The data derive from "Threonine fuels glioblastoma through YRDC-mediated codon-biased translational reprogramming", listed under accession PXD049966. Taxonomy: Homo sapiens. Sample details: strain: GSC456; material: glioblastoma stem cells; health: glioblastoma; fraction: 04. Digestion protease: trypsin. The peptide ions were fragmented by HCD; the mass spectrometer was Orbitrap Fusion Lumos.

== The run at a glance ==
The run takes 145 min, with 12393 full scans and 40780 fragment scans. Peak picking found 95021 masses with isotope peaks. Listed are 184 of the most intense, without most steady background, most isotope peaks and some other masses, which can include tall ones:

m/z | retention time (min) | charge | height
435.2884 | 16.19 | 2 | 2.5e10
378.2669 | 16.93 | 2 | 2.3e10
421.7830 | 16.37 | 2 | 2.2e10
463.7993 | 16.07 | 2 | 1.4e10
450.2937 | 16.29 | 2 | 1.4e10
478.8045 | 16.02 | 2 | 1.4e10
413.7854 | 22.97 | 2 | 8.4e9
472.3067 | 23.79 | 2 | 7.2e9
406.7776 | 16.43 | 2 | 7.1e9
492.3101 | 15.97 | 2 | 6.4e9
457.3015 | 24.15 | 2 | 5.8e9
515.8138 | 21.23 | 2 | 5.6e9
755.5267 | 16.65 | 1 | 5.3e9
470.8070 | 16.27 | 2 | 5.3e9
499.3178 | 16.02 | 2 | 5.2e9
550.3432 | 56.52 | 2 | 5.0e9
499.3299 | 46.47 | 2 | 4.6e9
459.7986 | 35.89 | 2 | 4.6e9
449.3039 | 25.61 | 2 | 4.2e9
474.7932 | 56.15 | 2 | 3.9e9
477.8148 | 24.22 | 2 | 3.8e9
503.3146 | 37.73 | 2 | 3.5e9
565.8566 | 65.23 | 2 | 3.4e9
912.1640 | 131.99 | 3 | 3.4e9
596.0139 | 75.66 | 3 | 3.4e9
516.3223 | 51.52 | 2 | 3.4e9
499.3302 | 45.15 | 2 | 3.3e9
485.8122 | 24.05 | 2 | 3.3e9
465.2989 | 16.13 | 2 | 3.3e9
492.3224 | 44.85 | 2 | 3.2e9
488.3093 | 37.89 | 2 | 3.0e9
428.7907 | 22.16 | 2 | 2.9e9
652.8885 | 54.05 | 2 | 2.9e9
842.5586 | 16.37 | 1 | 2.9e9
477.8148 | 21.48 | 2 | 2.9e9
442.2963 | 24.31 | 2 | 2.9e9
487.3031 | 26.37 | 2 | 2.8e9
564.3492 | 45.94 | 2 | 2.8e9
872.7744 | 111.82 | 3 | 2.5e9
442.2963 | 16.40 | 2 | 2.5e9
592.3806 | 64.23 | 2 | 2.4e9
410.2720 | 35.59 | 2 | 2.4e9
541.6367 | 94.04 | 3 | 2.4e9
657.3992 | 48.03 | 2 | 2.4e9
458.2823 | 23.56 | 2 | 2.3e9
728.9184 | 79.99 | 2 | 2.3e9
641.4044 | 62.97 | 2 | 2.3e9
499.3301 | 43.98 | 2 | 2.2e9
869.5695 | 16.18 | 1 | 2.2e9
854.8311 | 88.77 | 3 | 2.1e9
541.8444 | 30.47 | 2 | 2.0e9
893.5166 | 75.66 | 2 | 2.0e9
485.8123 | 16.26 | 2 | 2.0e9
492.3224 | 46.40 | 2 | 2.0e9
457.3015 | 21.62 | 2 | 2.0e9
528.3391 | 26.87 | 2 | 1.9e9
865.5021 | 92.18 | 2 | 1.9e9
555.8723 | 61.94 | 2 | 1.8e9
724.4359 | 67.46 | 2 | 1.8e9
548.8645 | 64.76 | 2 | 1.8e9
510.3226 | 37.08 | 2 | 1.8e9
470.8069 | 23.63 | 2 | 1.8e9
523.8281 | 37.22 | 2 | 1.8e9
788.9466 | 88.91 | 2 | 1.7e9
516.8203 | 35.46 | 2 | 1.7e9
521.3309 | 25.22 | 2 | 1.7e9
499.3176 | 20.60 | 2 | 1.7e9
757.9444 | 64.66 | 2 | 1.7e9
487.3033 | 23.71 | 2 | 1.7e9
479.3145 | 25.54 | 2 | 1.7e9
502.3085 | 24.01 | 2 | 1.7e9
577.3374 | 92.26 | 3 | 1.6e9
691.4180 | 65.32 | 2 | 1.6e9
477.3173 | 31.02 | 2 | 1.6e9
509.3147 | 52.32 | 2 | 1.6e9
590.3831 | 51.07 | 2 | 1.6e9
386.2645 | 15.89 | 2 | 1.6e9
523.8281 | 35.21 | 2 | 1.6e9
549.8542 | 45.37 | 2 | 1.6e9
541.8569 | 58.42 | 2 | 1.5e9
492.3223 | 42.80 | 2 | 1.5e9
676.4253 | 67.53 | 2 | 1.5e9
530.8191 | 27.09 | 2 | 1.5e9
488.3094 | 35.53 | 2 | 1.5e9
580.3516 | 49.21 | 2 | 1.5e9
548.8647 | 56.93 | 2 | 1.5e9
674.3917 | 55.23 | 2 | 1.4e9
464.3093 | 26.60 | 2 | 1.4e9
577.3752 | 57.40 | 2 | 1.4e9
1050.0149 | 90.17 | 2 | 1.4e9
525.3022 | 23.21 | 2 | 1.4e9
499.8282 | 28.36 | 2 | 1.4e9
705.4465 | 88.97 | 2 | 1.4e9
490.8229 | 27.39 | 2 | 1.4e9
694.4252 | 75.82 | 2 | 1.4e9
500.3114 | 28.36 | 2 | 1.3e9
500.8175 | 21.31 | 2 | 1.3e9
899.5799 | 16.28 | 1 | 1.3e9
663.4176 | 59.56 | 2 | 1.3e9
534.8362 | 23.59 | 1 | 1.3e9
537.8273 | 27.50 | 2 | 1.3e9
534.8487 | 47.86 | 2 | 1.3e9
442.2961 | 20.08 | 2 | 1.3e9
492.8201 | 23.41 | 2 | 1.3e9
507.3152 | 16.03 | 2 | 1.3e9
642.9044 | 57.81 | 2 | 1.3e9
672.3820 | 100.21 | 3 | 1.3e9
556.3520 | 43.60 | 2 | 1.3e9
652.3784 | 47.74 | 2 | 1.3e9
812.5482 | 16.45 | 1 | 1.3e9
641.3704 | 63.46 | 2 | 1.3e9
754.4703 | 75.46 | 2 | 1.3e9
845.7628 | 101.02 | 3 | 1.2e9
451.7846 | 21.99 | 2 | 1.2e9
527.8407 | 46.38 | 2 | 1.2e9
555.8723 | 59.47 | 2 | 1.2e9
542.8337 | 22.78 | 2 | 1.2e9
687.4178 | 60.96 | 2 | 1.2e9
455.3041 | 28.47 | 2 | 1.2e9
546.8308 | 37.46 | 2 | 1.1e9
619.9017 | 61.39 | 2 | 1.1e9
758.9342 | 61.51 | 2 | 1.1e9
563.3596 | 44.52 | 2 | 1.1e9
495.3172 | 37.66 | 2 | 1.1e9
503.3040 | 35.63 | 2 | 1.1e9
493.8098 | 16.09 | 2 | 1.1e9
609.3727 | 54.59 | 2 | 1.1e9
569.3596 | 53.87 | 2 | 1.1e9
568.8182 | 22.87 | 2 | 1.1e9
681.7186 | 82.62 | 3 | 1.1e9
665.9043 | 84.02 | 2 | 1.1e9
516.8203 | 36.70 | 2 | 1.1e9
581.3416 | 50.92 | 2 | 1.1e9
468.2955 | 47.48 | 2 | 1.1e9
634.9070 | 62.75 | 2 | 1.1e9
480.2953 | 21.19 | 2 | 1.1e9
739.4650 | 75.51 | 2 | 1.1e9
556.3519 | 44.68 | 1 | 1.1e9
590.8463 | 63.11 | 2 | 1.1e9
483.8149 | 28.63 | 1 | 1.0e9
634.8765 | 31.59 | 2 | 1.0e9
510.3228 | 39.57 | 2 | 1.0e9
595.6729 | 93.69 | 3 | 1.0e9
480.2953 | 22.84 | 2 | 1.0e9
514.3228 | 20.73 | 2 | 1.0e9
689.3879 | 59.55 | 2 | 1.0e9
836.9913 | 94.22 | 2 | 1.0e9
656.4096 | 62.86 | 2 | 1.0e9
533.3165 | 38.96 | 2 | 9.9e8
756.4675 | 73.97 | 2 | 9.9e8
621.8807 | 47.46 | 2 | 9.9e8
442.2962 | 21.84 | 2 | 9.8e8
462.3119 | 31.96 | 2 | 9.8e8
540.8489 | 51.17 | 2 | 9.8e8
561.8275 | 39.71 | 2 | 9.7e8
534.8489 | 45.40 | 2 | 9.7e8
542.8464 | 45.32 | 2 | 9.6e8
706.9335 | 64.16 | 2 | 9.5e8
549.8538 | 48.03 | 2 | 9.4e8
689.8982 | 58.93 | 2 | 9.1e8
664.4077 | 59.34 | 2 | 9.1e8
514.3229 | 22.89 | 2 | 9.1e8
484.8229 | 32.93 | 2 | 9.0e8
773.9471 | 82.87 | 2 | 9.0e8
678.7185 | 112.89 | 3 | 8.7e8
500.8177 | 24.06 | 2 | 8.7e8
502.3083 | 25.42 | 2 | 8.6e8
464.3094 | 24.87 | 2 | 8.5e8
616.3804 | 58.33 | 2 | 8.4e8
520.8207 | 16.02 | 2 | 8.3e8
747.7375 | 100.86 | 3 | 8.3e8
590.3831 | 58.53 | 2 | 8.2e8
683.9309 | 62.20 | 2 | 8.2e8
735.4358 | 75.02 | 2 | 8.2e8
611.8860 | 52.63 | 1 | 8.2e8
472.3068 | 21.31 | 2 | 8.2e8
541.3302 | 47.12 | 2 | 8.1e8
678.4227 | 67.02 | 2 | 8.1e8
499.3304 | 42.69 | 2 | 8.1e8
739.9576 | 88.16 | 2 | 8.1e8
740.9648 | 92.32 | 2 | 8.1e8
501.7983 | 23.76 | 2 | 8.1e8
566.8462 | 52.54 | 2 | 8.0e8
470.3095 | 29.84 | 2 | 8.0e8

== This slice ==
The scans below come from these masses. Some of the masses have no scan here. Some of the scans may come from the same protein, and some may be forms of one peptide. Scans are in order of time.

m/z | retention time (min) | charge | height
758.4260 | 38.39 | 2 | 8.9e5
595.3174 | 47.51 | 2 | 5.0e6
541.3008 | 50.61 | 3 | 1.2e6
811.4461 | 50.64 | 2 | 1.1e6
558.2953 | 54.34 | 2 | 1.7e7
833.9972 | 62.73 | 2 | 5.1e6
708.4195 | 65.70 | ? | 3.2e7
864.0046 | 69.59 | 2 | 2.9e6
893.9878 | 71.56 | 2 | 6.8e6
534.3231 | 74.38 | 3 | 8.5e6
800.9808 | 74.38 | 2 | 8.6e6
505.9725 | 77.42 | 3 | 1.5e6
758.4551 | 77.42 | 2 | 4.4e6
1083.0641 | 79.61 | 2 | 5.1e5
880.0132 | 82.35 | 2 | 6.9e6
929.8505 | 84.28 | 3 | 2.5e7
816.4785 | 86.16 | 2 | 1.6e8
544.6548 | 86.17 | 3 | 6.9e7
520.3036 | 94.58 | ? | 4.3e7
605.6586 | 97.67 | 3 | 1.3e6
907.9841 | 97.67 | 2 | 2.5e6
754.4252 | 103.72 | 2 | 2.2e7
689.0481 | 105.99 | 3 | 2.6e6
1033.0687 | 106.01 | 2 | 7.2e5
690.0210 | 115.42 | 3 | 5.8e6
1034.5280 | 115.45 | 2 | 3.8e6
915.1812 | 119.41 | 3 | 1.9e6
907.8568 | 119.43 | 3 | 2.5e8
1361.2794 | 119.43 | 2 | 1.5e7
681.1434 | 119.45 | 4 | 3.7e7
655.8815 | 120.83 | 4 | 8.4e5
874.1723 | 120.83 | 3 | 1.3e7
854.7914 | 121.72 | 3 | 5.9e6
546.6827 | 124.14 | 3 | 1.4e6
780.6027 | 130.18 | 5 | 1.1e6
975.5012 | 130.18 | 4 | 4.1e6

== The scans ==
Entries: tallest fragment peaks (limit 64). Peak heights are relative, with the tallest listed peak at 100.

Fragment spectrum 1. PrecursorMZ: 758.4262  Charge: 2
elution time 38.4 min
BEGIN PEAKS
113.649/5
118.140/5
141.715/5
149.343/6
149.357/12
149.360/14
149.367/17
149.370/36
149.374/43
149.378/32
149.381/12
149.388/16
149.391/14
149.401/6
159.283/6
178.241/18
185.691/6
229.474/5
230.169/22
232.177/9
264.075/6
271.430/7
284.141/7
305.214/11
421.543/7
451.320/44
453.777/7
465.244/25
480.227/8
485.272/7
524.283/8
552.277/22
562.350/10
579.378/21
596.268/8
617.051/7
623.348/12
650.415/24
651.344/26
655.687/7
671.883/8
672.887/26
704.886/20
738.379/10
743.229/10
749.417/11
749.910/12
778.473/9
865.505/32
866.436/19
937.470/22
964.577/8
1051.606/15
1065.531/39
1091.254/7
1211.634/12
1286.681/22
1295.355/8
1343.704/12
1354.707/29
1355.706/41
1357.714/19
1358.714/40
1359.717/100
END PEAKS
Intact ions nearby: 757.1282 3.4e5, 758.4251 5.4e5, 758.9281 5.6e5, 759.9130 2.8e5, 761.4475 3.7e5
Suggested sequence: [TMTpro]-C[Carbamidomethyl]SVSQAQK[TMTpro] - 99%
From: Large ribosomal subunit protein uL6 (RPL9, P32969)
Interpreted peaks:
ion	m/z
cleaved tag	305.214
y1+	451.320
b1+	465.244
a2+	524.283
b2+	552.277
y2-NH3+	562.350
y2+	579.378
a3+	623.348
y3+	650.415
b3+	651.344
b4+	738.379
precursor-H2O++	749.417
precursor-NH3++	749.910
y4+	778.473
y5+	865.505
b5+	866.436
b6+	937.470
y6+	964.577
y7+	1051.606
b7+	1065.531

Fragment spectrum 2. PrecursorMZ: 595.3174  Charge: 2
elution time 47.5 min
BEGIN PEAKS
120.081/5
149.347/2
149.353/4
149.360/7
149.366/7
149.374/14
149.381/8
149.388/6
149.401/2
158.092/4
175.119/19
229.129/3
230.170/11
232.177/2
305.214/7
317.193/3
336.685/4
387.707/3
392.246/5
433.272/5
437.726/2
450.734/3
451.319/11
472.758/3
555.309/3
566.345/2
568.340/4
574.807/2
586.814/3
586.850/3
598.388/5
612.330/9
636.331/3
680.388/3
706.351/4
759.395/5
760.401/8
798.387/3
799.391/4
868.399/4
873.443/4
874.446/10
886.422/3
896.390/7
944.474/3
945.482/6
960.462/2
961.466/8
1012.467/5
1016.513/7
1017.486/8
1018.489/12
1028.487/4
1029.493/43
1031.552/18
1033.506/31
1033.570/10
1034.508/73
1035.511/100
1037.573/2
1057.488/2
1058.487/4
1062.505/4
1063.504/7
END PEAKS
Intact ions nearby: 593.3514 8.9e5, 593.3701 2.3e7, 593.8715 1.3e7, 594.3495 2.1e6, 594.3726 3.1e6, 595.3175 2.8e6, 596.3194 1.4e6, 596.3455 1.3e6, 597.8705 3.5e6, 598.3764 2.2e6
Suggested sequence: [TMTpro]-SYGFNAAR - 90%
From: DNA mismatch repair protein Msh6 (MSH6, P52701)
Interpreted peaks:
ion	m/z
imm(F)	120.081
y1-NH3+	158.092
y1+	175.119
y2-NH3+	229.129
cleaved tag	305.214
y3+	317.193
b1+	392.246
b2+	555.309
b3+	612.330
b4+	759.395
y7+	798.387
b5+	873.443
b6+	944.474

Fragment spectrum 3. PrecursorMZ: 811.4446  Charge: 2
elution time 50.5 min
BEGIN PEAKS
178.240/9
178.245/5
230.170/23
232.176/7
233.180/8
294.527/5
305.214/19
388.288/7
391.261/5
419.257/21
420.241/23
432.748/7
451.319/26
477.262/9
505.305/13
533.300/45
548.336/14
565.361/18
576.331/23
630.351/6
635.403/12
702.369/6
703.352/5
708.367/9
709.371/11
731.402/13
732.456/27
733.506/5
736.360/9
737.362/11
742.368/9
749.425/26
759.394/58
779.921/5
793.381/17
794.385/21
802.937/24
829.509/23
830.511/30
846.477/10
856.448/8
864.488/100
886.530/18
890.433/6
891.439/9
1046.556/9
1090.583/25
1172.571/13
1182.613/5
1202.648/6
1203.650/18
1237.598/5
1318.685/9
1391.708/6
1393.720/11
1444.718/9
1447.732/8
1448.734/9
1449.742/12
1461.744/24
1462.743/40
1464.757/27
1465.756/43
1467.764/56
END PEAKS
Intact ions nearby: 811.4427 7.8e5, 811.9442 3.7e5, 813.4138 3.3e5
Suggested sequence: [TMTpro]-DGVC[Carbamidomethyl]GPPPSK[TMTpro] - 99%
From: RNA cytosine C(5)-methyltransferase NSUN2 (NSUN2, Q08J23)
Interpreted peaks:
ion	m/z
cleaved tag	305.214
b1+	420.241
y1+	451.319
b2+	477.262
a3+	548.336
b3+	576.331
y3+	635.403
a4+	708.367
y4+	732.456
b4+	736.360
b5+	793.381
precursor-NH3++	802.937
y5+	829.509
y6+	886.530
b6+	890.433
y7+	1046.556
y9+	1202.648

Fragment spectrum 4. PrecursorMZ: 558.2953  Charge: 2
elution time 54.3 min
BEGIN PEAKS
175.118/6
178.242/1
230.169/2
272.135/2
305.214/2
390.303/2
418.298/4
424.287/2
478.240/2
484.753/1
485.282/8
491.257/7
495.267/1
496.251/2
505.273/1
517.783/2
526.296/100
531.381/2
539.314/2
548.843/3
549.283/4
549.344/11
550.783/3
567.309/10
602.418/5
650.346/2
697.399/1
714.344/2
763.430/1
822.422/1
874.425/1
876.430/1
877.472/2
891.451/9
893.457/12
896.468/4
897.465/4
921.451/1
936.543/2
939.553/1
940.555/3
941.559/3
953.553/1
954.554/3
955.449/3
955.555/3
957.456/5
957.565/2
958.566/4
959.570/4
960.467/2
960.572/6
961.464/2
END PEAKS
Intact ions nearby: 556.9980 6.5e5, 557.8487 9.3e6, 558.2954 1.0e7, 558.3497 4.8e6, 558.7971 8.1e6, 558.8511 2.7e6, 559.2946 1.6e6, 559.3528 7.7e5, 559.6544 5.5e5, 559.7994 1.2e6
Suggested sequence: [TMTpro]-DFLM[Oxidation]GGR - 85%
From: Sodium-coupled monocarboxylate transporter 1 (SLC5A8, Q8N695)
Interpreted peaks:
ion	m/z
y1+	175.118
y3-NH3+	272.135
cleaved tag	305.214
y5-CH4SO+	485.282
precursor-CH4SO++	526.296
a2+	539.314
y5+	549.283
b2+	567.309
b4-CH4SO+	763.430
b6-CH4SO+	877.472

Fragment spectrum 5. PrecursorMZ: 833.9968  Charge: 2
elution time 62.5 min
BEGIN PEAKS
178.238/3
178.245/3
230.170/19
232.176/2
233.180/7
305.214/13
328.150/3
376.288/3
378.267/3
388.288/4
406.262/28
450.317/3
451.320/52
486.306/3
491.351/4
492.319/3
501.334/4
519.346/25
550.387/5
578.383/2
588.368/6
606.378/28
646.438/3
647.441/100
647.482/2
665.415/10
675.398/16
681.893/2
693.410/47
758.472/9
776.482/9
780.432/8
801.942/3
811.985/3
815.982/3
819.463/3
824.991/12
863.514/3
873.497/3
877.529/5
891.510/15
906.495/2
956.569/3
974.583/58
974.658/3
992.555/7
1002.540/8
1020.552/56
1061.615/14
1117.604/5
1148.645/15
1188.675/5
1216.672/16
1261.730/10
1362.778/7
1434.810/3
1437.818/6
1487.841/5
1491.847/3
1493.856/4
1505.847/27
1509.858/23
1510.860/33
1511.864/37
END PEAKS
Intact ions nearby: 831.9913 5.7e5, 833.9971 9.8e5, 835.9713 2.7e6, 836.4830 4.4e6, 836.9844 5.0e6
Suggested sequence: [TMTpro]-TLSSPTEPVK[TMTpro] - 99%
From: Proteasome subunit beta type-10 (PSMB10, P40306)
Interpreted peaks:
ion	m/z
cleaved tag	305.214
internal PTE	328.150
a1+	378.267
b1+	406.262
y1+	451.320
a2+	491.351
b2-H2O+	501.334
b2+	519.346
y2+	550.387
a3+	578.383
b3-H2O+	588.368
b3+	606.378
y3+	647.441
a4+	665.415
b4-H2O+	675.398
b4+	693.410
y4-H2O+	758.472
y4+	776.482
precursor-H2O++	824.991
a6+	863.514
b6-H2O+	873.497
y5+	877.529
b6+	891.510
y6-H2O+	956.569
y6+	974.583
a7+	992.555
b7-H2O+	1002.540
b7+	1020.552
y7+	1061.615
b8+	1117.604
y8+	1148.645
a9+	1188.675
b9+	1216.672
y9+	1261.730

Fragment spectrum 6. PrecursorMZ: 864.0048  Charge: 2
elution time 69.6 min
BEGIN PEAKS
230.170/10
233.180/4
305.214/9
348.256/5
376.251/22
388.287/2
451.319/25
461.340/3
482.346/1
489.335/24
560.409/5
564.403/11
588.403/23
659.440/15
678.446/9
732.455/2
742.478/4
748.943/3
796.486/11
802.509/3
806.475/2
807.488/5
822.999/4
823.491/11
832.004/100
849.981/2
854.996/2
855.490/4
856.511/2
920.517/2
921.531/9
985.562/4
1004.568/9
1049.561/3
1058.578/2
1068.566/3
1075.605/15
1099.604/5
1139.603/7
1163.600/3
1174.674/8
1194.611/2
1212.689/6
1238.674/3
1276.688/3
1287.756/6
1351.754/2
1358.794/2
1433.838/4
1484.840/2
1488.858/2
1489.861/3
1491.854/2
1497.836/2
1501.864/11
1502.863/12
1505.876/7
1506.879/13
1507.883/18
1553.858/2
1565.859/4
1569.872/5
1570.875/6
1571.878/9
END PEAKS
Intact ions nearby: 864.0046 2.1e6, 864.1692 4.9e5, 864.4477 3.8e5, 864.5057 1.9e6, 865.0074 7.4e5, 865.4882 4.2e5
Suggested sequence: [TMTpro]-ALVAM[Oxidation]NENLK[TMTpro] - 99%
From: Coiled-coil domain-containing protein 93 (CCDC93, Q567U6)
Interpreted peaks:
ion	m/z
cleaved tag	305.214
a1+	348.256
b1+	376.251
y1+	451.319
a2+	461.340
b2+	489.335
a3+	560.409
y2+	564.403
b3+	588.403
b4+	659.440
y3+	678.446
b5-CH4SO+	742.478
b5+	806.475
y4+	807.488
precursor-CH4SO++	832.004
precursor-H2O++	854.996
precursor-NH3++	855.490
b6+	920.517
y5+	921.531
b7-CH4SO+	985.562
y6-CH4SO+	1004.568
b7+	1049.561
y6+	1068.566
y7-CH4SO+	1075.605
b8-CH4SO+	1099.604
y7+	1139.603
b8+	1163.600
y8-CH4SO+	1174.674
b9-CH4SO+	1212.689
y8+	1238.674
b9+	1276.688
y9-CH4SO+	1287.756
y9+	1351.754

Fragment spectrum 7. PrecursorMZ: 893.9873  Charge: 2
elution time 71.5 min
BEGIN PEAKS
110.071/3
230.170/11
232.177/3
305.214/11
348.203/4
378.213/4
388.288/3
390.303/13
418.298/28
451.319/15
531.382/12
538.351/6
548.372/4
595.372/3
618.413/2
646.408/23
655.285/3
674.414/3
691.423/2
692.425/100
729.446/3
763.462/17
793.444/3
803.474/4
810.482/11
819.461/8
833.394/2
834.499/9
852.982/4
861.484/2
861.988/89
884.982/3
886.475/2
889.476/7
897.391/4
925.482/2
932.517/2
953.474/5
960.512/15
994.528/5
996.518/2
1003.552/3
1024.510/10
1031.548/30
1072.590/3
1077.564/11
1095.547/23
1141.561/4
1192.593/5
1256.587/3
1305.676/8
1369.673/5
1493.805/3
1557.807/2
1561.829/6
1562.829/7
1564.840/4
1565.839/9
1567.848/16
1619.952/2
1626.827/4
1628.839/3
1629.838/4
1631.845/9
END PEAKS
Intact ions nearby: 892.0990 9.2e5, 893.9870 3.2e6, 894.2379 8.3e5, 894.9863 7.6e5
Suggested sequence: [TMTpro]-ILDM[Oxidation]C[Carbamidomethyl]AAPGSK[TMTpro] - 99%
From: RNA cytosine C(5)-methyltransferase NSUN2 (NSUN2, Q08J23)
Interpreted peaks:
ion	m/z
cleaved tag	305.214
a1+	390.303
b1+	418.298
y1+	451.319
b2+	531.382
y2+	538.351
y3+	595.372
a3+	618.413
b3+	646.408
y4-H2O+	674.414
y4+	692.425
b4-CH4SO+	729.446
y5+	763.462
b4+	793.444
y6+	834.499
precursor-CH4SO++	861.988
precursor-H2O++	884.982
b5-CH4SO+	889.476
a5+	925.482
b5+	953.474
b6-CH4SO+	960.512
y7+	994.528
a6+	996.518
b6+	1024.510
b7-CH4SO+	1031.548
y8-CH4SO+	1077.564
b7+	1095.547
y8+	1141.561
b8+	1192.593
y9+	1256.587
y10-CH4SO+	1305.676
y10+	1369.673

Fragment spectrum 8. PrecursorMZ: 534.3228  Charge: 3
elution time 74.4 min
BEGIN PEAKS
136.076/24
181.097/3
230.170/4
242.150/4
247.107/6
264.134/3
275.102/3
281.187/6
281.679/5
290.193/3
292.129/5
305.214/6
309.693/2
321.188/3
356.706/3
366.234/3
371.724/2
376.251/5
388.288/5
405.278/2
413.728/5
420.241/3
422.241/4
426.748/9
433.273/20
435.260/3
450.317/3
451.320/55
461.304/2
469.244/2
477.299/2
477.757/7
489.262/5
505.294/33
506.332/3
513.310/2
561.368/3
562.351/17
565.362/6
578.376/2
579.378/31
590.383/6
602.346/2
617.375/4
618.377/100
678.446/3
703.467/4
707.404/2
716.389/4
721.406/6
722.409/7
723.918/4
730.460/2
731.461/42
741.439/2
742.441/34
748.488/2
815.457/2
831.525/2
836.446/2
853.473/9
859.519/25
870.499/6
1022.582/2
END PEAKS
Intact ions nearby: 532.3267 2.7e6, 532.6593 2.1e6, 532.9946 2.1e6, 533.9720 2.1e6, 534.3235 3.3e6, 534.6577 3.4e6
Suggested sequence: [TMTpro]-AELIQYQK[TMTpro] - 99%
From: Coiled-coil domain-containing protein 93 (CCDC93, Q567U6)
Interpreted peaks:
ion	m/z
imm(Y)	136.076
internal IQ	242.150
internal QY-CO	264.134
y2-NH3++	281.679
y2++	290.193
internal QY	292.129
cleaved tag	305.214
y3++	371.724
b1+	376.251
y1+	451.320
a2+	477.299
b2+	505.294
y2-H2O+	561.368
y2-NH3+	562.351
y2+	579.378
a3+	590.383
b3+	618.377
a4+	703.467
b4+	731.461
y3+	742.441
a5+	831.525
y4-NH3+	853.473
b5+	859.519
y4+	870.499
b6+	1022.582

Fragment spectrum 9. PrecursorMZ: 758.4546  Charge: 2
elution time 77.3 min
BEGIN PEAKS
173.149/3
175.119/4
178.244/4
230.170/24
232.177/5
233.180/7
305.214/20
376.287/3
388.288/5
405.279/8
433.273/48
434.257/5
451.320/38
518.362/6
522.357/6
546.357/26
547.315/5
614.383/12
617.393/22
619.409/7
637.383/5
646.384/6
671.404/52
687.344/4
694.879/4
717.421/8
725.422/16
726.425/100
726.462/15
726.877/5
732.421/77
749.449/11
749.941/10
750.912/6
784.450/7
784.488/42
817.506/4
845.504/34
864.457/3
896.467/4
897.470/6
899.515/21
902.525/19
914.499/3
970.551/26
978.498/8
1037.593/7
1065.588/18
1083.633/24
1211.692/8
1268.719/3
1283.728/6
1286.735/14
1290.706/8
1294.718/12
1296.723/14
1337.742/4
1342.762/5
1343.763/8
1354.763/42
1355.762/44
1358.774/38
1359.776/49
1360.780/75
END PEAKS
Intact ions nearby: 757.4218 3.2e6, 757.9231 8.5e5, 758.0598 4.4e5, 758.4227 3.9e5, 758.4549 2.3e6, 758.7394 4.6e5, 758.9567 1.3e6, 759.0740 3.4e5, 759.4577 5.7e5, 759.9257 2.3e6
Suggested sequence: [TMTpro]-QLADIGYK[TMTpro] - 99%
From: Cytochrome c oxidase assembly protein COX14 (COX14, Q96I36)
Interpreted peaks:
ion	m/z
cleaved tag	305.214
a1+	405.279
b1+	433.273
y1+	451.320
a2+	518.362
b2+	546.357
y2+	614.383
b3+	617.393
y3+	671.404
b4+	732.421
precursor-H2O++	749.449
precursor-NH3++	749.941
y4+	784.488
a5+	817.506
b5+	845.504
y5+	899.515
b6+	902.525
y6+	970.551
a7+	1037.593
b7+	1065.588
y7+	1083.633

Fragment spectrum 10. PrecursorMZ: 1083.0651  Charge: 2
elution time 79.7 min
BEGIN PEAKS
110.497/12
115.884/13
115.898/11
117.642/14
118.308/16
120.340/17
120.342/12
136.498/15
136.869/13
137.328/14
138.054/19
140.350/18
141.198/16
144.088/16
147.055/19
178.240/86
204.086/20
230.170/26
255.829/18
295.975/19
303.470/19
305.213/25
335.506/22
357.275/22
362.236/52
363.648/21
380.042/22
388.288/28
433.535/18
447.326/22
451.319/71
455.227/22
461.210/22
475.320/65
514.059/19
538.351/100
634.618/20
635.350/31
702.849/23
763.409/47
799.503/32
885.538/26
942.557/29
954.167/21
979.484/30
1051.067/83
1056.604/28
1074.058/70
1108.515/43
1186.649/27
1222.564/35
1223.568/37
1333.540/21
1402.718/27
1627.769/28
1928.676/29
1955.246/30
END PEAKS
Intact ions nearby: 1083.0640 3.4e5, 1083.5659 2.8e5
Suggested sequence: [TMTpro]-GIC[Carbamidomethyl]QSEENGSFLSK[TMTpro] isolated at M+1 - 99%
From: DENN domain-containing protein 10 (DENND10, Q8TCE6) (or a close relative)
Interpreted peaks:
ion	m/z
cleaved tag	305.213
b1+	362.236
a2+	447.326
y1+	451.319
b2+	475.320
y2+	538.351
b3+	635.350
b4+	763.409
y5+	885.538
y6+	942.557
b6+	979.484
y7+	1056.604
precursor-NH3++	1074.058
b7+	1108.515
b8+	1222.564
b8+ iso1	1223.568

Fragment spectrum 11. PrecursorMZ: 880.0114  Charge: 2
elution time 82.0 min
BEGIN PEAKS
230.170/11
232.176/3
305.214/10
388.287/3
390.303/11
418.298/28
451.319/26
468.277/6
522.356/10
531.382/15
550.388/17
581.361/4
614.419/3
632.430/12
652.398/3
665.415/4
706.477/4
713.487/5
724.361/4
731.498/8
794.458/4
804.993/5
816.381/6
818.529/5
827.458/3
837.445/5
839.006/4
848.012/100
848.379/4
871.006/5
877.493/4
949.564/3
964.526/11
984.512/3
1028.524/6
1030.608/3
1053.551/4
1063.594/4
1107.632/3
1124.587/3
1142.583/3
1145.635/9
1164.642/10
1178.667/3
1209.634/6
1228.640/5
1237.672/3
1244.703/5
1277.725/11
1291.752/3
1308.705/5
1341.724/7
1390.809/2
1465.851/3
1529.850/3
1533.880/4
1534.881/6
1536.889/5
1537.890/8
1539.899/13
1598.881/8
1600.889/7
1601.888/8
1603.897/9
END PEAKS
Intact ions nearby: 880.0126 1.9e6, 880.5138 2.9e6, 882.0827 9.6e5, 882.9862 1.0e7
Suggested sequence: [TMTpro]-IITVSM[Oxidation]EDVK[TMTpro] - 99%
From: RNA cytosine C(5)-methyltransferase NSUN2 (NSUN2, Q08J23)
Interpreted peaks:
ion	m/z
cleaved tag	305.214
a1+	390.303
b1+	418.298
y1+	451.319
b2+	531.382
y2+	550.388
b3-H2O+	614.419
b3+	632.430
y3+	665.415
b4-H2O+	713.487
b4+	731.498
y4+	794.458
b5+	818.529
precursor-CH4SO++	848.012
precursor-H2O++	871.006
y5-CH4SO+	877.493
y6-CH4SO+	964.526
y6+	1028.524
b7-CH4SO+	1030.608
y7-CH4SO+	1063.594
b8-CH4SO+	1145.635
y8-CH4SO+	1164.642
b8+	1209.634
y8+	1228.640
b9-CH4SO+	1244.703
y9-CH4SO+	1277.725
b9+	1308.705
y9+	1341.724

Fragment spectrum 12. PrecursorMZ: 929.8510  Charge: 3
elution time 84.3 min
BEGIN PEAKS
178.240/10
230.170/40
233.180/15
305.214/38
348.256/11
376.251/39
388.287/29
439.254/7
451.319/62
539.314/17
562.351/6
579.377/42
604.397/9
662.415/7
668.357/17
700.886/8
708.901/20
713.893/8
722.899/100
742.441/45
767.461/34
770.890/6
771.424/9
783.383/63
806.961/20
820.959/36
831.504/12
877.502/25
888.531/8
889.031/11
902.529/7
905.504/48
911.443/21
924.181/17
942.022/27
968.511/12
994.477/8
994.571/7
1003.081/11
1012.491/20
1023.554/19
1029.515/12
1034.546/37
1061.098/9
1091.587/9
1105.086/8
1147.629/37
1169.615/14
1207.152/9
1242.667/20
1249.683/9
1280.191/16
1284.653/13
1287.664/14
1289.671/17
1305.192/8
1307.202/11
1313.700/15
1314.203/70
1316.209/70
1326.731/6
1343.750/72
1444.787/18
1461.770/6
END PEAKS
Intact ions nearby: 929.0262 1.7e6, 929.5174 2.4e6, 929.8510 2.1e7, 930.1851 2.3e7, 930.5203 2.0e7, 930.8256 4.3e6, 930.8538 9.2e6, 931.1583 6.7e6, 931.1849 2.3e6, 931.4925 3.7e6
Suggested sequence: [TMTpro]-AYEDQTK[TMTpro]PVLEYYQK[TMTpro] - 99%
From: GTP:AMP phosphotransferase AK3, mitochondrial (AK3, Q9UIJ7)
Interpreted peaks:
ion	m/z
cleaved tag	305.214
a1+	348.256
b1+	376.251
internal PVLE	439.254
y1+	451.319
b2+	539.314
y2-NH3+	562.351
y2+	579.377
internal QTK[TMTpro]	662.415
b3+	668.357
b7-H2O++	713.893
b7++	722.899
y3+	742.441
b8++	771.424
b4+	783.383
b9++	820.959
b10++	877.502
y9++	888.531
y9++ iso1	889.031
y4+	905.504
b5+	911.443
precursor-NH3+++	924.181
b11++	942.022
b6-H2O+	994.477
y11-NH3++	994.571
y11++	1003.081
b6+	1012.491
b12++	1023.554
y5+	1034.546
b13++	1105.086
y6+	1147.629
y8-NH3+	1326.731
y8+	1343.750
b7+	1444.787

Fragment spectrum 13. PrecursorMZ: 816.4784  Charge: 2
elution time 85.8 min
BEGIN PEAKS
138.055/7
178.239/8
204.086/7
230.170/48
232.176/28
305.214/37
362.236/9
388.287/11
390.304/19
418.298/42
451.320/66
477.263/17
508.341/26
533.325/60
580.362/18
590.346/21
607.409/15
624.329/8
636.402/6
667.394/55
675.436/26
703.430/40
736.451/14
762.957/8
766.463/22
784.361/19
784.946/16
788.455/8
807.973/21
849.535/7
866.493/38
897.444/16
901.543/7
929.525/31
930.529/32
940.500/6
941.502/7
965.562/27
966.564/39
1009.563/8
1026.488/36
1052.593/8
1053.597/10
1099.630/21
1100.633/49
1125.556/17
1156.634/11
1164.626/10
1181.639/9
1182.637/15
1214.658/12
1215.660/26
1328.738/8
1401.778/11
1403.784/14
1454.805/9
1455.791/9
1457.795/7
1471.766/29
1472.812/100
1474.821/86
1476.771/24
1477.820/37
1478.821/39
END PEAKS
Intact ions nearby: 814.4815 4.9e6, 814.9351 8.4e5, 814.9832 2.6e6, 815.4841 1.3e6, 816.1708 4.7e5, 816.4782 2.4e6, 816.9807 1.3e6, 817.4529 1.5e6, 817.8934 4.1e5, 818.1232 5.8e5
Suggested sequence: [TMTpro]-LDGIYVSEK[TMTpro] - 99%
From: Large ribosomal subunit protein uL6 (RPL9, P32969)
Interpreted peaks:
ion	m/z
cleaved tag	305.214
a1+	390.304
b1+	418.298
y1+	451.320
b2+	533.325
y2+	580.362
b3+	590.346
y3+	667.394
a4+	675.436
b4+	703.430
y4+	766.463
b5+	866.493
y5+	929.525
y5+ iso1	930.529
b6+	965.562
b7+	1052.593
b7+ iso1	1053.597
y7+	1099.630
b8+	1181.639
y8+	1214.658

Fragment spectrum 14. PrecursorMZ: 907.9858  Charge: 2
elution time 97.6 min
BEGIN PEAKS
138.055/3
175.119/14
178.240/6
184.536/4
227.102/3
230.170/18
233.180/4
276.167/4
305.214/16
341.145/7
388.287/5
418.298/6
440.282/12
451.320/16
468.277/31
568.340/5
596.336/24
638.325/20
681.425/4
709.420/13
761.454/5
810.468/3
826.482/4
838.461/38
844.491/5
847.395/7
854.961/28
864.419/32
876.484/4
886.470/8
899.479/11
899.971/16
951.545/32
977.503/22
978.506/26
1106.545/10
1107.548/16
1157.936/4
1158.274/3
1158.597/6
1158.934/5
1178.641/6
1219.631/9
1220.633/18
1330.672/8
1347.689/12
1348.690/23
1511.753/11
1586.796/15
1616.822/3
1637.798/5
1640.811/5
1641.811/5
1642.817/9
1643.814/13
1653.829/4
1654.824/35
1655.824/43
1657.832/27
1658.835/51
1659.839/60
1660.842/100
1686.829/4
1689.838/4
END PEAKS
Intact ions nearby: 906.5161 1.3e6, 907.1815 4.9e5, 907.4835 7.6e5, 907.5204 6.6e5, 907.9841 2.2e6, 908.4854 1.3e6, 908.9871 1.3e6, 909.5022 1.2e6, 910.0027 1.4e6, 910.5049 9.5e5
Suggested sequence: [TMTpro]-YQLEIPENFTTR - 99%
From: DNA mismatch repair protein Msh6 (MSH6, P52701)
Interpreted peaks:
ion	m/z
y1+	175.119
y2+	276.167
cleaved tag	305.214
internal PEN	341.145
a1+	440.282
b1+	468.277
a2+	568.340
b2+	596.336
y5+	638.325
a3+	681.425
b3+	709.420
a4+	810.468
b4+	838.461
y7-NH3+	847.395
y7+	864.419
b5+	951.545
y8+	977.503
y8+ iso1	978.506
y9+	1106.545
y10+	1219.631
y11-NH3+	1330.672
y11+	1347.689

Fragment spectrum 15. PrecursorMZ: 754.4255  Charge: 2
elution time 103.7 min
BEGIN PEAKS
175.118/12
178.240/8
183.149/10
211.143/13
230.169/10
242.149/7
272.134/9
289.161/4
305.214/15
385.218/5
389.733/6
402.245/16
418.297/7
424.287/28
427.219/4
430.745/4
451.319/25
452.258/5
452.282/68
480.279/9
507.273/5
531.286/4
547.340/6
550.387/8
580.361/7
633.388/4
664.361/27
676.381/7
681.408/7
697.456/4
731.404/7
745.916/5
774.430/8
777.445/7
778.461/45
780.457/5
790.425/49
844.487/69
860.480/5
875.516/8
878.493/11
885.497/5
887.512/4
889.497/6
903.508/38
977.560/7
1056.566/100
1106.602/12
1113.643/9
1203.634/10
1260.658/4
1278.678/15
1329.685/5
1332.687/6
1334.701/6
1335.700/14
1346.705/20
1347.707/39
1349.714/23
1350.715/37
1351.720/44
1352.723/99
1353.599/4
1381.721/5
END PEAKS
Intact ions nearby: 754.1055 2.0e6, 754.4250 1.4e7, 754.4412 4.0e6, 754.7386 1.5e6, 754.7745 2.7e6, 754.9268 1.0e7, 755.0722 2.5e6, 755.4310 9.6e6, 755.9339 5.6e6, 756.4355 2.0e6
Suggested sequence: [TMTpro]-FPDLTVELNR - 99%
From: DNA mismatch repair protein Msh6 (MSH6, P52701)
Interpreted peaks:
ion	m/z
y1+	175.118
y2-NH3+	272.134
y2+	289.161
cleaved tag	305.214
y3-NH3+	385.218
y3+	402.245
a1+	424.287
internal PDLT	427.219
b1+	452.282
y4+	531.286
b3+	664.361
y6+	731.404
precursor-NH3++	745.916
b4+	777.445
y7+	844.487
b5-H2O+	860.480
b5+	878.493
b6+	977.560
y9+	1056.566
b7+	1106.602

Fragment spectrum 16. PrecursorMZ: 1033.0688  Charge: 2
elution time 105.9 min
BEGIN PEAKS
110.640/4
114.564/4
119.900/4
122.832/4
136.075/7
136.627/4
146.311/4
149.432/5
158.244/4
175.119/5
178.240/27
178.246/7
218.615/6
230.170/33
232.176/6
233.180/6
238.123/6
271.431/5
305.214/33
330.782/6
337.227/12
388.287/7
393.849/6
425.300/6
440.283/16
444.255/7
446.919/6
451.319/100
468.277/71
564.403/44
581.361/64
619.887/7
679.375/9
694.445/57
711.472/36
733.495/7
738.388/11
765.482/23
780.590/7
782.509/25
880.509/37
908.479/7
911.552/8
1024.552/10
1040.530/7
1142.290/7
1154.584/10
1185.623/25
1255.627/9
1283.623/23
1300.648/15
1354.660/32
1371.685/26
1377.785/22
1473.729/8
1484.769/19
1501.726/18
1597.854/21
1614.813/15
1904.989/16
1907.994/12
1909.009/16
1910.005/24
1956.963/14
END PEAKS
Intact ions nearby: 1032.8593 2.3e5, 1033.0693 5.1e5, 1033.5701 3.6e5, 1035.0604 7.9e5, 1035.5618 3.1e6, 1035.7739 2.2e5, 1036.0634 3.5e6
Suggested sequence: [TMTpro]-YLLADC[Carbamidomethyl]NEAFIK[TMTpro] - 99%
From: Double-strand-break repair protein rad21 homolog (RAD21, O60216)
Interpreted peaks:
ion	m/z
imm(Y)	136.075
cleaved tag	305.214
a1+	440.283
y1+	451.319
b1+	468.277
y2+	564.403
b2+	581.361
b3+	694.445
y3+	711.472
b4+	765.482
y4+	782.509
b5+	880.509
y5+	911.552
precursor-NH3++	1024.552
b6+	1040.530
b7+	1154.584
y7+	1185.623
a8+	1255.627
b8+	1283.623
y8+	1300.648
b9+	1354.660
y9+	1371.685
a10+	1473.729
y10+	1484.769
b10+	1501.726
y11+	1597.854
b11+	1614.813

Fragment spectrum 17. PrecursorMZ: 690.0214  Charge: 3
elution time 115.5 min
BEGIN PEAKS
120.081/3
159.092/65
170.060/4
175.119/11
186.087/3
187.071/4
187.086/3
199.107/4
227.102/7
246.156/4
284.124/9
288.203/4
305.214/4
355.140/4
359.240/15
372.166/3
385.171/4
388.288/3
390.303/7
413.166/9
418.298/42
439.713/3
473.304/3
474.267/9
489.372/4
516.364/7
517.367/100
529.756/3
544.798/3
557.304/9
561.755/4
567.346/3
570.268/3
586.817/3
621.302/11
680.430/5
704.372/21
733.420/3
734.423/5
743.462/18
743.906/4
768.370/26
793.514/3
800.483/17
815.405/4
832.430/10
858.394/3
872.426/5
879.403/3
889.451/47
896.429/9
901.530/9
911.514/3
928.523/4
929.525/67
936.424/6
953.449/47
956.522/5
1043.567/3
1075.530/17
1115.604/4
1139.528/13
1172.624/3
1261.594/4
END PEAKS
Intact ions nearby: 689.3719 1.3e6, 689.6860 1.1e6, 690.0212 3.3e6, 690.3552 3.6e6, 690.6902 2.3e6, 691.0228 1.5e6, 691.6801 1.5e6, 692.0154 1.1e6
Suggested sequence: [TMTpro]-IVPEGEWGQFM[Oxidation]DALR - 99%
From: RNA cytosine C(5)-methyltransferase NSUN2 (NSUN2, Q08J23)
Interpreted peaks:
ion	m/z
imm(F)	120.081
imm(W)	159.092
y1+	175.119
internal GQ	186.087
internal EG	187.071
internal PE-CO	199.107
internal PE	227.102
internal PEG	284.124
y2+	288.203
cleaved tag	305.214
y3+	359.240
internal WGQ	372.166
a1+	390.303
internal PEGE	413.166
b1+	418.298
y7-H2O++	439.713
y4+	474.267
a2+	489.372
b2+	517.367
y5-CH4SO+	557.304
y9-NH3++	561.755
y9++	570.268
y5+	621.302
y6-CH4SO+	704.372
b4+	743.462
y6+	768.370
b5+	800.483
y7-CH4SO+	832.430
y7-NH3+	879.403
y8-CH4SO+	889.451
y7+	896.429
a6+	901.530
b6-H2O+	911.514
b6+	929.525
y8-NH3+	936.424
y8+	953.449
y9-CH4SO+	1075.530
b7+	1115.604
y9+	1139.528
b8+	1172.624
y11-CH4SO+	1261.594

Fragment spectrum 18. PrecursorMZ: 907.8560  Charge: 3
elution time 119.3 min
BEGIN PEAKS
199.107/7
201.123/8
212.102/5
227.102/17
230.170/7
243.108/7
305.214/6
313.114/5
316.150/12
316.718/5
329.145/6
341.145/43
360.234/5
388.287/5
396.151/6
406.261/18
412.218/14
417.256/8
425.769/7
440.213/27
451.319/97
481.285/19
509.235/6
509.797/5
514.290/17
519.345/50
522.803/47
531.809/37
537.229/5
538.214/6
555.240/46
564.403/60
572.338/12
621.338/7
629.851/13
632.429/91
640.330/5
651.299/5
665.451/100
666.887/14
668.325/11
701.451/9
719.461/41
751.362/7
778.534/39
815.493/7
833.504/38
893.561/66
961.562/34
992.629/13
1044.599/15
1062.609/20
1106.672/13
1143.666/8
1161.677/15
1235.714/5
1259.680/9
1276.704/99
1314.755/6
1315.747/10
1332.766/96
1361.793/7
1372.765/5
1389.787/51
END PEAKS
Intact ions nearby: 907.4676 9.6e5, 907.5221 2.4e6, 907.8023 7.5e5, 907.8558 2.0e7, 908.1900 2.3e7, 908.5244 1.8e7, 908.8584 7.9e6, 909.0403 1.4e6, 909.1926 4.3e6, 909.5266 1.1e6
Suggested sequence: [TMTpro]-TILSNQTVDIPENVDITLK[TMTpro] - 99%
From: Large ribosomal subunit protein uL6 (RPL9, P32969)
Interpreted peaks:
ion	m/z
internal PE-CO	199.107
internal LS	201.123
internal PE	227.102
internal NQ	243.108
cleaved tag	305.214
internal TVD	316.150
internal NVD	329.145
internal PEN	341.145
b1+	406.261
internal PENV	440.213
y1+	451.319
b2+	519.345
internal PENVD	555.240
y2+	564.403
b3+	632.429
y3+	665.451
y9++	666.887
internal PENVDI	668.325
b4-H2O+	701.451
b4+	719.461
y4+	778.534
b5-H2O+	815.493
b5+	833.504
y5+	893.561
b6+	961.562
y6+	992.629
b7-H2O+	1044.599
b7+	1062.609
y7+	1106.672
b8-H2O+	1143.666
b8+	1161.677
y8+	1235.714
b9-NH3+	1259.680
b9+	1276.704
y9-H2O+	1314.755
y9-NH3+	1315.747
y9+	1332.766
a10+	1361.793
b10-NH3+	1372.765
b10+	1389.787

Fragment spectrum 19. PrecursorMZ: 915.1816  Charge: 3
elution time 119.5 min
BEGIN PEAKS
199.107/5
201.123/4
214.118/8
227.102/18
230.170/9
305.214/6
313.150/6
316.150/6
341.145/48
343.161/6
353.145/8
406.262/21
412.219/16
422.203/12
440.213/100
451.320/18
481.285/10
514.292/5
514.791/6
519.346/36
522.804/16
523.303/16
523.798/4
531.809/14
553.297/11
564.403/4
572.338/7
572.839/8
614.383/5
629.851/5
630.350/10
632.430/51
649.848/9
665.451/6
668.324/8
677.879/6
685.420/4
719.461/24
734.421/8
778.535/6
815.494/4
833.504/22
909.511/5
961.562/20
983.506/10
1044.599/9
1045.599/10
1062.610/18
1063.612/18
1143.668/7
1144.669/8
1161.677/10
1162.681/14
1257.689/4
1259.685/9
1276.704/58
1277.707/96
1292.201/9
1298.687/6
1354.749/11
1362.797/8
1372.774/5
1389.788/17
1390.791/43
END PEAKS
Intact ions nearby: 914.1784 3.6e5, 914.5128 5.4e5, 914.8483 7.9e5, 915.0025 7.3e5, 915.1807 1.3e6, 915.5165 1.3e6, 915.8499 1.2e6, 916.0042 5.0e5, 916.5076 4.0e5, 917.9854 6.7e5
Relative to scan 18, the neutral mass is about 21.98 Da heavier. Recurring here: scan 18's b7+, b8+, b9+, b10+, y1+, y2+, y3+ and y4+. Moved by the same mass, divided by the ion's charge: scan 18's y8+ to 1257.689, y9+ to 1354.749, y9++ to 677.879.
Suggested sequence: [TMTpro]-TILSNQTVDIPENVDITLK[TMTpro] and a sodium ion in place of a proton (+21.982 Da), position not fixed by the fragments - 90%
From: Large ribosomal subunit protein uL6 (RPL9, P32969)
Interpreted peaks:
ion	m/z
cleaved tag	305.214
internal TVD	316.150
b1+	406.262
y1+	451.320
b2+	519.346
y2+	564.403
b3+	632.430
y3+	665.451
y9++	677.879
b4+	719.461
y10++	734.421
y4+	778.535
b5-H2O+	815.494
b5+	833.504
precursor-NH3+++	909.511
b6+	961.562
b7-H2O+	1044.599
b7-H2O+ iso1	1045.599
b7+	1062.610
b7+ iso1	1063.612
b8-H2O+	1143.668
b8-H2O+ iso1	1144.669
b8+	1161.677
b8+ iso1	1162.681
y8+	1257.689
b9-NH3+	1259.685
b9+	1276.704
y9+	1354.749
b10-NH3+	1372.774
b10+	1389.788

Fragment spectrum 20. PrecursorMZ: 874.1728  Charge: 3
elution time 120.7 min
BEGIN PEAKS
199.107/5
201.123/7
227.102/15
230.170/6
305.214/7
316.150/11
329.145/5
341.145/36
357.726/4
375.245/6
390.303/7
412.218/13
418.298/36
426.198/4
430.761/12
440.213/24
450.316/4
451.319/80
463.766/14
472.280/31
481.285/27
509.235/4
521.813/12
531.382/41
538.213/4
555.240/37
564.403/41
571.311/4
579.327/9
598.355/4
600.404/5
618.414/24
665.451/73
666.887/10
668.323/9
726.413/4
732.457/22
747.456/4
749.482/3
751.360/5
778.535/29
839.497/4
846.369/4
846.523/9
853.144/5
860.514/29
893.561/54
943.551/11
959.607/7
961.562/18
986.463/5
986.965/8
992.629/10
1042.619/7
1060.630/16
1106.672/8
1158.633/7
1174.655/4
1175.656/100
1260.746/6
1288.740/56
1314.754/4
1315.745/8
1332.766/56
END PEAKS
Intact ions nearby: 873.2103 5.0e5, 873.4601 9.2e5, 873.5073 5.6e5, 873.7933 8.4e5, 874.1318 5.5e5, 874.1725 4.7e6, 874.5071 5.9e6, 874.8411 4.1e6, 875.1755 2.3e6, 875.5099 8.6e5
Against scan 18, this peptide measures about 101.05 Da lighter. The peaks in common include scan 18's y2+, y3+, y4+, y5+, y6+, y7+, y9+ and y9++. Moved by the same mass: that scan's b2+ to 418.298 (b1+ here), b3+ to 531.382 (b2+ here), b4+ to 618.414 (b3+ here), b5+ to 732.457 (b4+ here), b6+ to 860.514 (b5+ here).
Suggested sequence: [TMTpro]-ILSNQTVDIPENVDITLK[TMTpro] - 99%
From: Large ribosomal subunit protein uL6 (RPL9, P32969)
Interpreted peaks:
ion	m/z
internal PE-CO	199.107
internal LS	201.123
internal PE	227.102
cleaved tag	305.214
internal TVD	316.150
internal NVD	329.145
internal PEN	341.145
a1+	390.303
b1+	418.298
internal PENV	440.213
y1+	451.319
b2+	531.382
internal PENVD	555.240
y2+	564.403
b3-H2O+	600.404
b3+	618.414
y3+	665.451
y9++	666.887
internal PENVDI	668.323
b4+	732.457
y4+	778.535
b5+	860.514
y5+	893.561
b6-H2O+	943.551
b6+	961.562
y6+	992.629
b7-H2O+	1042.619
b7+	1060.630
y7+	1106.672
b8-NH3+	1158.633
b8+	1175.656
a9+	1260.746
b9+	1288.740
y9-H2O+	1314.754
y9-NH3+	1315.745
y9+	1332.766

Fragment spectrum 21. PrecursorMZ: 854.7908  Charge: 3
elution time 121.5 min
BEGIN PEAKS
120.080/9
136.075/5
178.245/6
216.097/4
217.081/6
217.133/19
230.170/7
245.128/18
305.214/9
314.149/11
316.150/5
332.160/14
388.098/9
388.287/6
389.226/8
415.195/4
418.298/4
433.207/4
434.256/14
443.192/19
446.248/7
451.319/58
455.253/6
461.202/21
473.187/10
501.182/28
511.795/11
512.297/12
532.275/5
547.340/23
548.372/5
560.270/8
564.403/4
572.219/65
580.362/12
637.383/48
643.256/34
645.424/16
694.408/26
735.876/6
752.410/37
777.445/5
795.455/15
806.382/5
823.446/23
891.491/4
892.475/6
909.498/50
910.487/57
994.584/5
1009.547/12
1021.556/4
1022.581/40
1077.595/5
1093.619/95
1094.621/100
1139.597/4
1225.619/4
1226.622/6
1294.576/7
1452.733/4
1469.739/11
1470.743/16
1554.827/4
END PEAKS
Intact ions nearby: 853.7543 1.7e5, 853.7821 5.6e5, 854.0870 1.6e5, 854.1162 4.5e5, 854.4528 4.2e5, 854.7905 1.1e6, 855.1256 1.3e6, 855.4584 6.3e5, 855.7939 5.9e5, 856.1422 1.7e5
Suggested sequence: [TMTpro]-EIFTNLAPFSEVSADGEK[TMTpro] - 99%
From: DENN domain-containing protein 10 (DENND10, Q8TCE6) (or a close relative)
Interpreted peaks:
ion	m/z
imm(F)	120.080
internal TN	216.097
internal SE	217.081
internal PF-CO	217.133
internal PF	245.128
cleaved tag	305.214
internal PFS-H2O	314.149
internal SEV	316.150
internal PFS	332.160
b1+	434.256
y1+	451.319
internal PFSE	461.202
b2+	547.340
internal PFSEV	560.270
y2+	580.362
y3+	637.383
b3+	694.408
y4+	752.410
b4-H2O+	777.445
b4+	795.455
y5+	823.446
b5-H2O+	891.491
b5-NH3+	892.475
b5+	909.498
a6+	994.584
y7+	1009.547
b6+	1022.581
b7+	1093.619
b7+ iso1	1094.621
y9+	1225.619
y9+ iso1	1226.622
y11+	1469.739
y11+ iso1	1470.743

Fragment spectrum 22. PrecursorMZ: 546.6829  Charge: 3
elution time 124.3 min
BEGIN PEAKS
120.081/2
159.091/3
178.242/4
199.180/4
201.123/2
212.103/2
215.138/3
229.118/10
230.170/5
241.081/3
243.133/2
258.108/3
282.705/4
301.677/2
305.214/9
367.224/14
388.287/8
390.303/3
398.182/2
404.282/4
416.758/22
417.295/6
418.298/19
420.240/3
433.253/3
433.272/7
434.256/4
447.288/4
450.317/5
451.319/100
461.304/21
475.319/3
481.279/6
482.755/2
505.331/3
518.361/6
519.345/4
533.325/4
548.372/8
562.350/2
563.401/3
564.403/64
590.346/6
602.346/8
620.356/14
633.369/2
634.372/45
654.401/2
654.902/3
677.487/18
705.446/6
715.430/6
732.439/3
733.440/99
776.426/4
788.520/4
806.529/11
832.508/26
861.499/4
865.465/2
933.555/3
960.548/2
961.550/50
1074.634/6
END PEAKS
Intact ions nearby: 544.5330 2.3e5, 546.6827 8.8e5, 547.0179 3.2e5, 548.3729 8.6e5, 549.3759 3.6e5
Suggested sequence: [TMTpro]-ISEVVELLK[TMTpro] - 99%
From: DNA mismatch repair protein Msh6 (MSH6, P52701)
Interpreted peaks:
ion	m/z
internal EV-CO	201.123
internal EL-CO	215.138
internal EV	229.118
internal EL	243.133
y2++	282.705
cleaved tag	305.214
a1+	390.303
b1+	418.298
y1+	451.319
b2+	505.331
y2+	564.403
b3+	634.372
y3+	677.487
a4+	705.446
b4-H2O+	715.430
b4+	733.440
y4-H2O+	788.520
y4+	806.529
b5+	832.508
a6+	933.555
b6+	961.550
b7+	1074.634

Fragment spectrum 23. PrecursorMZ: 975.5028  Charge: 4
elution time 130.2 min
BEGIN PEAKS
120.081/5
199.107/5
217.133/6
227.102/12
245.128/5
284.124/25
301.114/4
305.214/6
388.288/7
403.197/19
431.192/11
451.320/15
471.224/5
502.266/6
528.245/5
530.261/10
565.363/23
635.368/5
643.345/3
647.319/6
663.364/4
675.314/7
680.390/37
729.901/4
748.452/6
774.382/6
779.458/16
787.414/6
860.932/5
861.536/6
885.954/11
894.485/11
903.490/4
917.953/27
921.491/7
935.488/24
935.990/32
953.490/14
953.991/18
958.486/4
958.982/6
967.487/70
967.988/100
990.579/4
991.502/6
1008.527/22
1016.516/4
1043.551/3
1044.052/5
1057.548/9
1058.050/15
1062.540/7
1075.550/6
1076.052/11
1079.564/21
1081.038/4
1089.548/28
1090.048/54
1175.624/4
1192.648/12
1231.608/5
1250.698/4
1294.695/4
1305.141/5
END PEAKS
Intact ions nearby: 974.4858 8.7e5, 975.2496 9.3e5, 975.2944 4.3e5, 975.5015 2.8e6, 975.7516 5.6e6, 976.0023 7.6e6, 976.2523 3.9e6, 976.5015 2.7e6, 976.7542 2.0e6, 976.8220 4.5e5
Suggested sequence: [TMTpro]-TTQLIEM[Oxidation]LHADM[Oxidation]NVPFPEGFVIANDVDNK[TMTpro] - 99%
From: RNA cytosine C(5)-methyltransferase NSUN2 (NSUN2, Q08J23)
Interpreted peaks:
ion	m/z
imm(F)	120.081
internal PE-CO	199.107
internal PF-CO	217.133
internal PE	227.102
internal PF	245.128
internal PEG	284.124
internal AND	301.114
cleaved tag	305.214
internal FPEG	431.192
y1+	451.320
internal PFPE	471.224
internal PFPEG	528.245
internal PEGFV	530.261
y2+	565.363
b3+	635.368
internal PEGFVI	643.345
y3-NH3+	663.364
internal PFPEGF	675.314
y3+	680.390
b10++	729.901
b4+	748.452
y4+	779.458
b11++	787.414
b12++	860.932
b5+	861.536
y5+	894.485
b13++	917.953
b14-H2O++	958.486
b14-NH3++	958.982
b14++	967.487
b14++ iso1	967.988
b6+	990.579
y6-NH3+	991.502
y6+	1008.527
y7-NH3+	1062.540
y7+	1079.564
b16-NH3++	1081.038
b16++	1089.548
b16++ iso1	1090.048
y8-NH3+	1175.624
y8+	1192.648
b8+	1250.698

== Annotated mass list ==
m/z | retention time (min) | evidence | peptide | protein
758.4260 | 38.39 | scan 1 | [TMTpro]-C[Carbamidomethyl]SVSQAQK[TMTpro] | RPL9
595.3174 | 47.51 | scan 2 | [TMTpro]-SYGFNAAR | MSH6
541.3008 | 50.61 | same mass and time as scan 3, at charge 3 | [TMTpro]-DGVC[Carbamidomethyl]GPPPSK[TMTpro] | NSUN2
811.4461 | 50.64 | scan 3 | [TMTpro]-DGVC[Carbamidomethyl]GPPPSK[TMTpro] | NSUN2
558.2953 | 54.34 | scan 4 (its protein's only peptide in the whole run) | [TMTpro]-DFLM[Oxidation]GGR | SLC5A8 (rests on one peptide)
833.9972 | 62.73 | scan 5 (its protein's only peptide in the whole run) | [TMTpro]-TLSSPTEPVK[TMTpro] | PSMB10 (rests on one peptide)
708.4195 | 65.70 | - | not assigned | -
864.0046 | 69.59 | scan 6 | [TMTpro]-ALVAM[Oxidation]NENLK[TMTpro] | CCDC93
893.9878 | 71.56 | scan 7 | [TMTpro]-ILDM[Oxidation]C[Carbamidomethyl]AAPGSK[TMTpro] | NSUN2
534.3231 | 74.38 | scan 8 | [TMTpro]-AELIQYQK[TMTpro] | CCDC93
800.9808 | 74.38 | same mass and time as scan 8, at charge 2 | [TMTpro]-AELIQYQK[TMTpro] | CCDC93
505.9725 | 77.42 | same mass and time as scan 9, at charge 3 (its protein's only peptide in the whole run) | [TMTpro]-QLADIGYK[TMTpro] | COX14 (rests on one peptide)
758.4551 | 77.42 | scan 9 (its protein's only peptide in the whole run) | [TMTpro]-QLADIGYK[TMTpro] | COX14 (rests on one peptide)
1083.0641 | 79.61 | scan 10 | [TMTpro]-GIC[Carbamidomethyl]QSEENGSFLSK[TMTpro] isolated at M+1 | DENND10 (or a close relative)
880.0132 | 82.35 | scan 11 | [TMTpro]-IITVSM[Oxidation]EDVK[TMTpro] | NSUN2
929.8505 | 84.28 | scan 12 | [TMTpro]-AYEDQTK[TMTpro]PVLEYYQK[TMTpro] | AK3
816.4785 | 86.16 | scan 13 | [TMTpro]-LDGIYVSEK[TMTpro] | RPL9
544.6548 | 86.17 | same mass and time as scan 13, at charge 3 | [TMTpro]-LDGIYVSEK[TMTpro] | RPL9
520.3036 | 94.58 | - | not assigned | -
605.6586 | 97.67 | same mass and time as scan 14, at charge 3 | [TMTpro]-YQLEIPENFTTR | MSH6
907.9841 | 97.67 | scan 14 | [TMTpro]-YQLEIPENFTTR | MSH6
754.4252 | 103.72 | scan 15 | [TMTpro]-FPDLTVELNR | MSH6
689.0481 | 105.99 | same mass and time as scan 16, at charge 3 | [TMTpro]-YLLADC[Carbamidomethyl]NEAFIK[TMTpro] | RAD21
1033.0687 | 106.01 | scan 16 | [TMTpro]-YLLADC[Carbamidomethyl]NEAFIK[TMTpro] | RAD21
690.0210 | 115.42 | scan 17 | [TMTpro]-IVPEGEWGQFM[Oxidation]DALR | NSUN2
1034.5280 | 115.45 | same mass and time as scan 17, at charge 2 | [TMTpro]-IVPEGEWGQFM[Oxidation]DALR | NSUN2
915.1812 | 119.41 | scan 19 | [TMTpro]-TILSNQTVDIPENVDITLK[TMTpro] with a sodium ion in place of a proton (+21.982 Da) (unlocalised) | RPL9
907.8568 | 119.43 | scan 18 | [TMTpro]-TILSNQTVDIPENVDITLK[TMTpro] | RPL9
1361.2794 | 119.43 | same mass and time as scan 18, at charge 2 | [TMTpro]-TILSNQTVDIPENVDITLK[TMTpro] | RPL9
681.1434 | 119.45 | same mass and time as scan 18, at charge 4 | [TMTpro]-TILSNQTVDIPENVDITLK[TMTpro] | RPL9
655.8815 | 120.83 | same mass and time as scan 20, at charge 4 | [TMTpro]-ILSNQTVDIPENVDITLK[TMTpro] | RPL9
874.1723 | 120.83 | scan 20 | [TMTpro]-ILSNQTVDIPENVDITLK[TMTpro] | RPL9
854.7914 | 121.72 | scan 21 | [TMTpro]-EIFTNLAPFSEVSADGEK[TMTpro] | DENND10 (or a close relative)
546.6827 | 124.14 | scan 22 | [TMTpro]-ISEVVELLK[TMTpro] | MSH6
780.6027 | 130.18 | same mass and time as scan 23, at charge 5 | [TMTpro]-TTQLIEM[Oxidation]LHADM[Oxidation]NVPFPEGFVIANDVDNK[TMTpro] | NSUN2
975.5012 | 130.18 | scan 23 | [TMTpro]-TTQLIEM[Oxidation]LHADM[Oxidation]NVPFPEGFVIANDVDNK[TMTpro] | NSUN2

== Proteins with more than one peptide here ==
- Scans 1, 13, 18, 19 and 20: 4 peptides of Large ribosomal subunit protein uL6 (RPL9, P32969). These scans cover residues 3-21, 134-141 and 176-184 of its 192 residues.
- Scans 2, 14, 15 and 22: 4 peptides of DNA mismatch repair protein Msh6 (MSH6, P52701). These scans cover residues 805-813, 902-911, 977-988 and 1297-1304 of its 1360 residues.
- Scans 3, 7, 11, 17 and 23: 5 peptides of RNA cytosine C(5)-methyltransferase NSUN2 (NSUN2, Q08J23). These scans cover residues 57-71, 180-219, 499-508 and 619-628 of its 767 residues.
- Scans 6 and 8: 2 peptides of Coiled-coil domain-containing protein 93 (CCDC93, Q567U6). These scans cover residues 388-397 and 492-499 of its 631 residues.
- Scans 10 and 21: 2 peptides of DENN domain-containing protein 10 (DENND10, Q8TCE6). These scans cover residues 133-146 and 307-324 of its 357 residues. Each could also come from a close relative.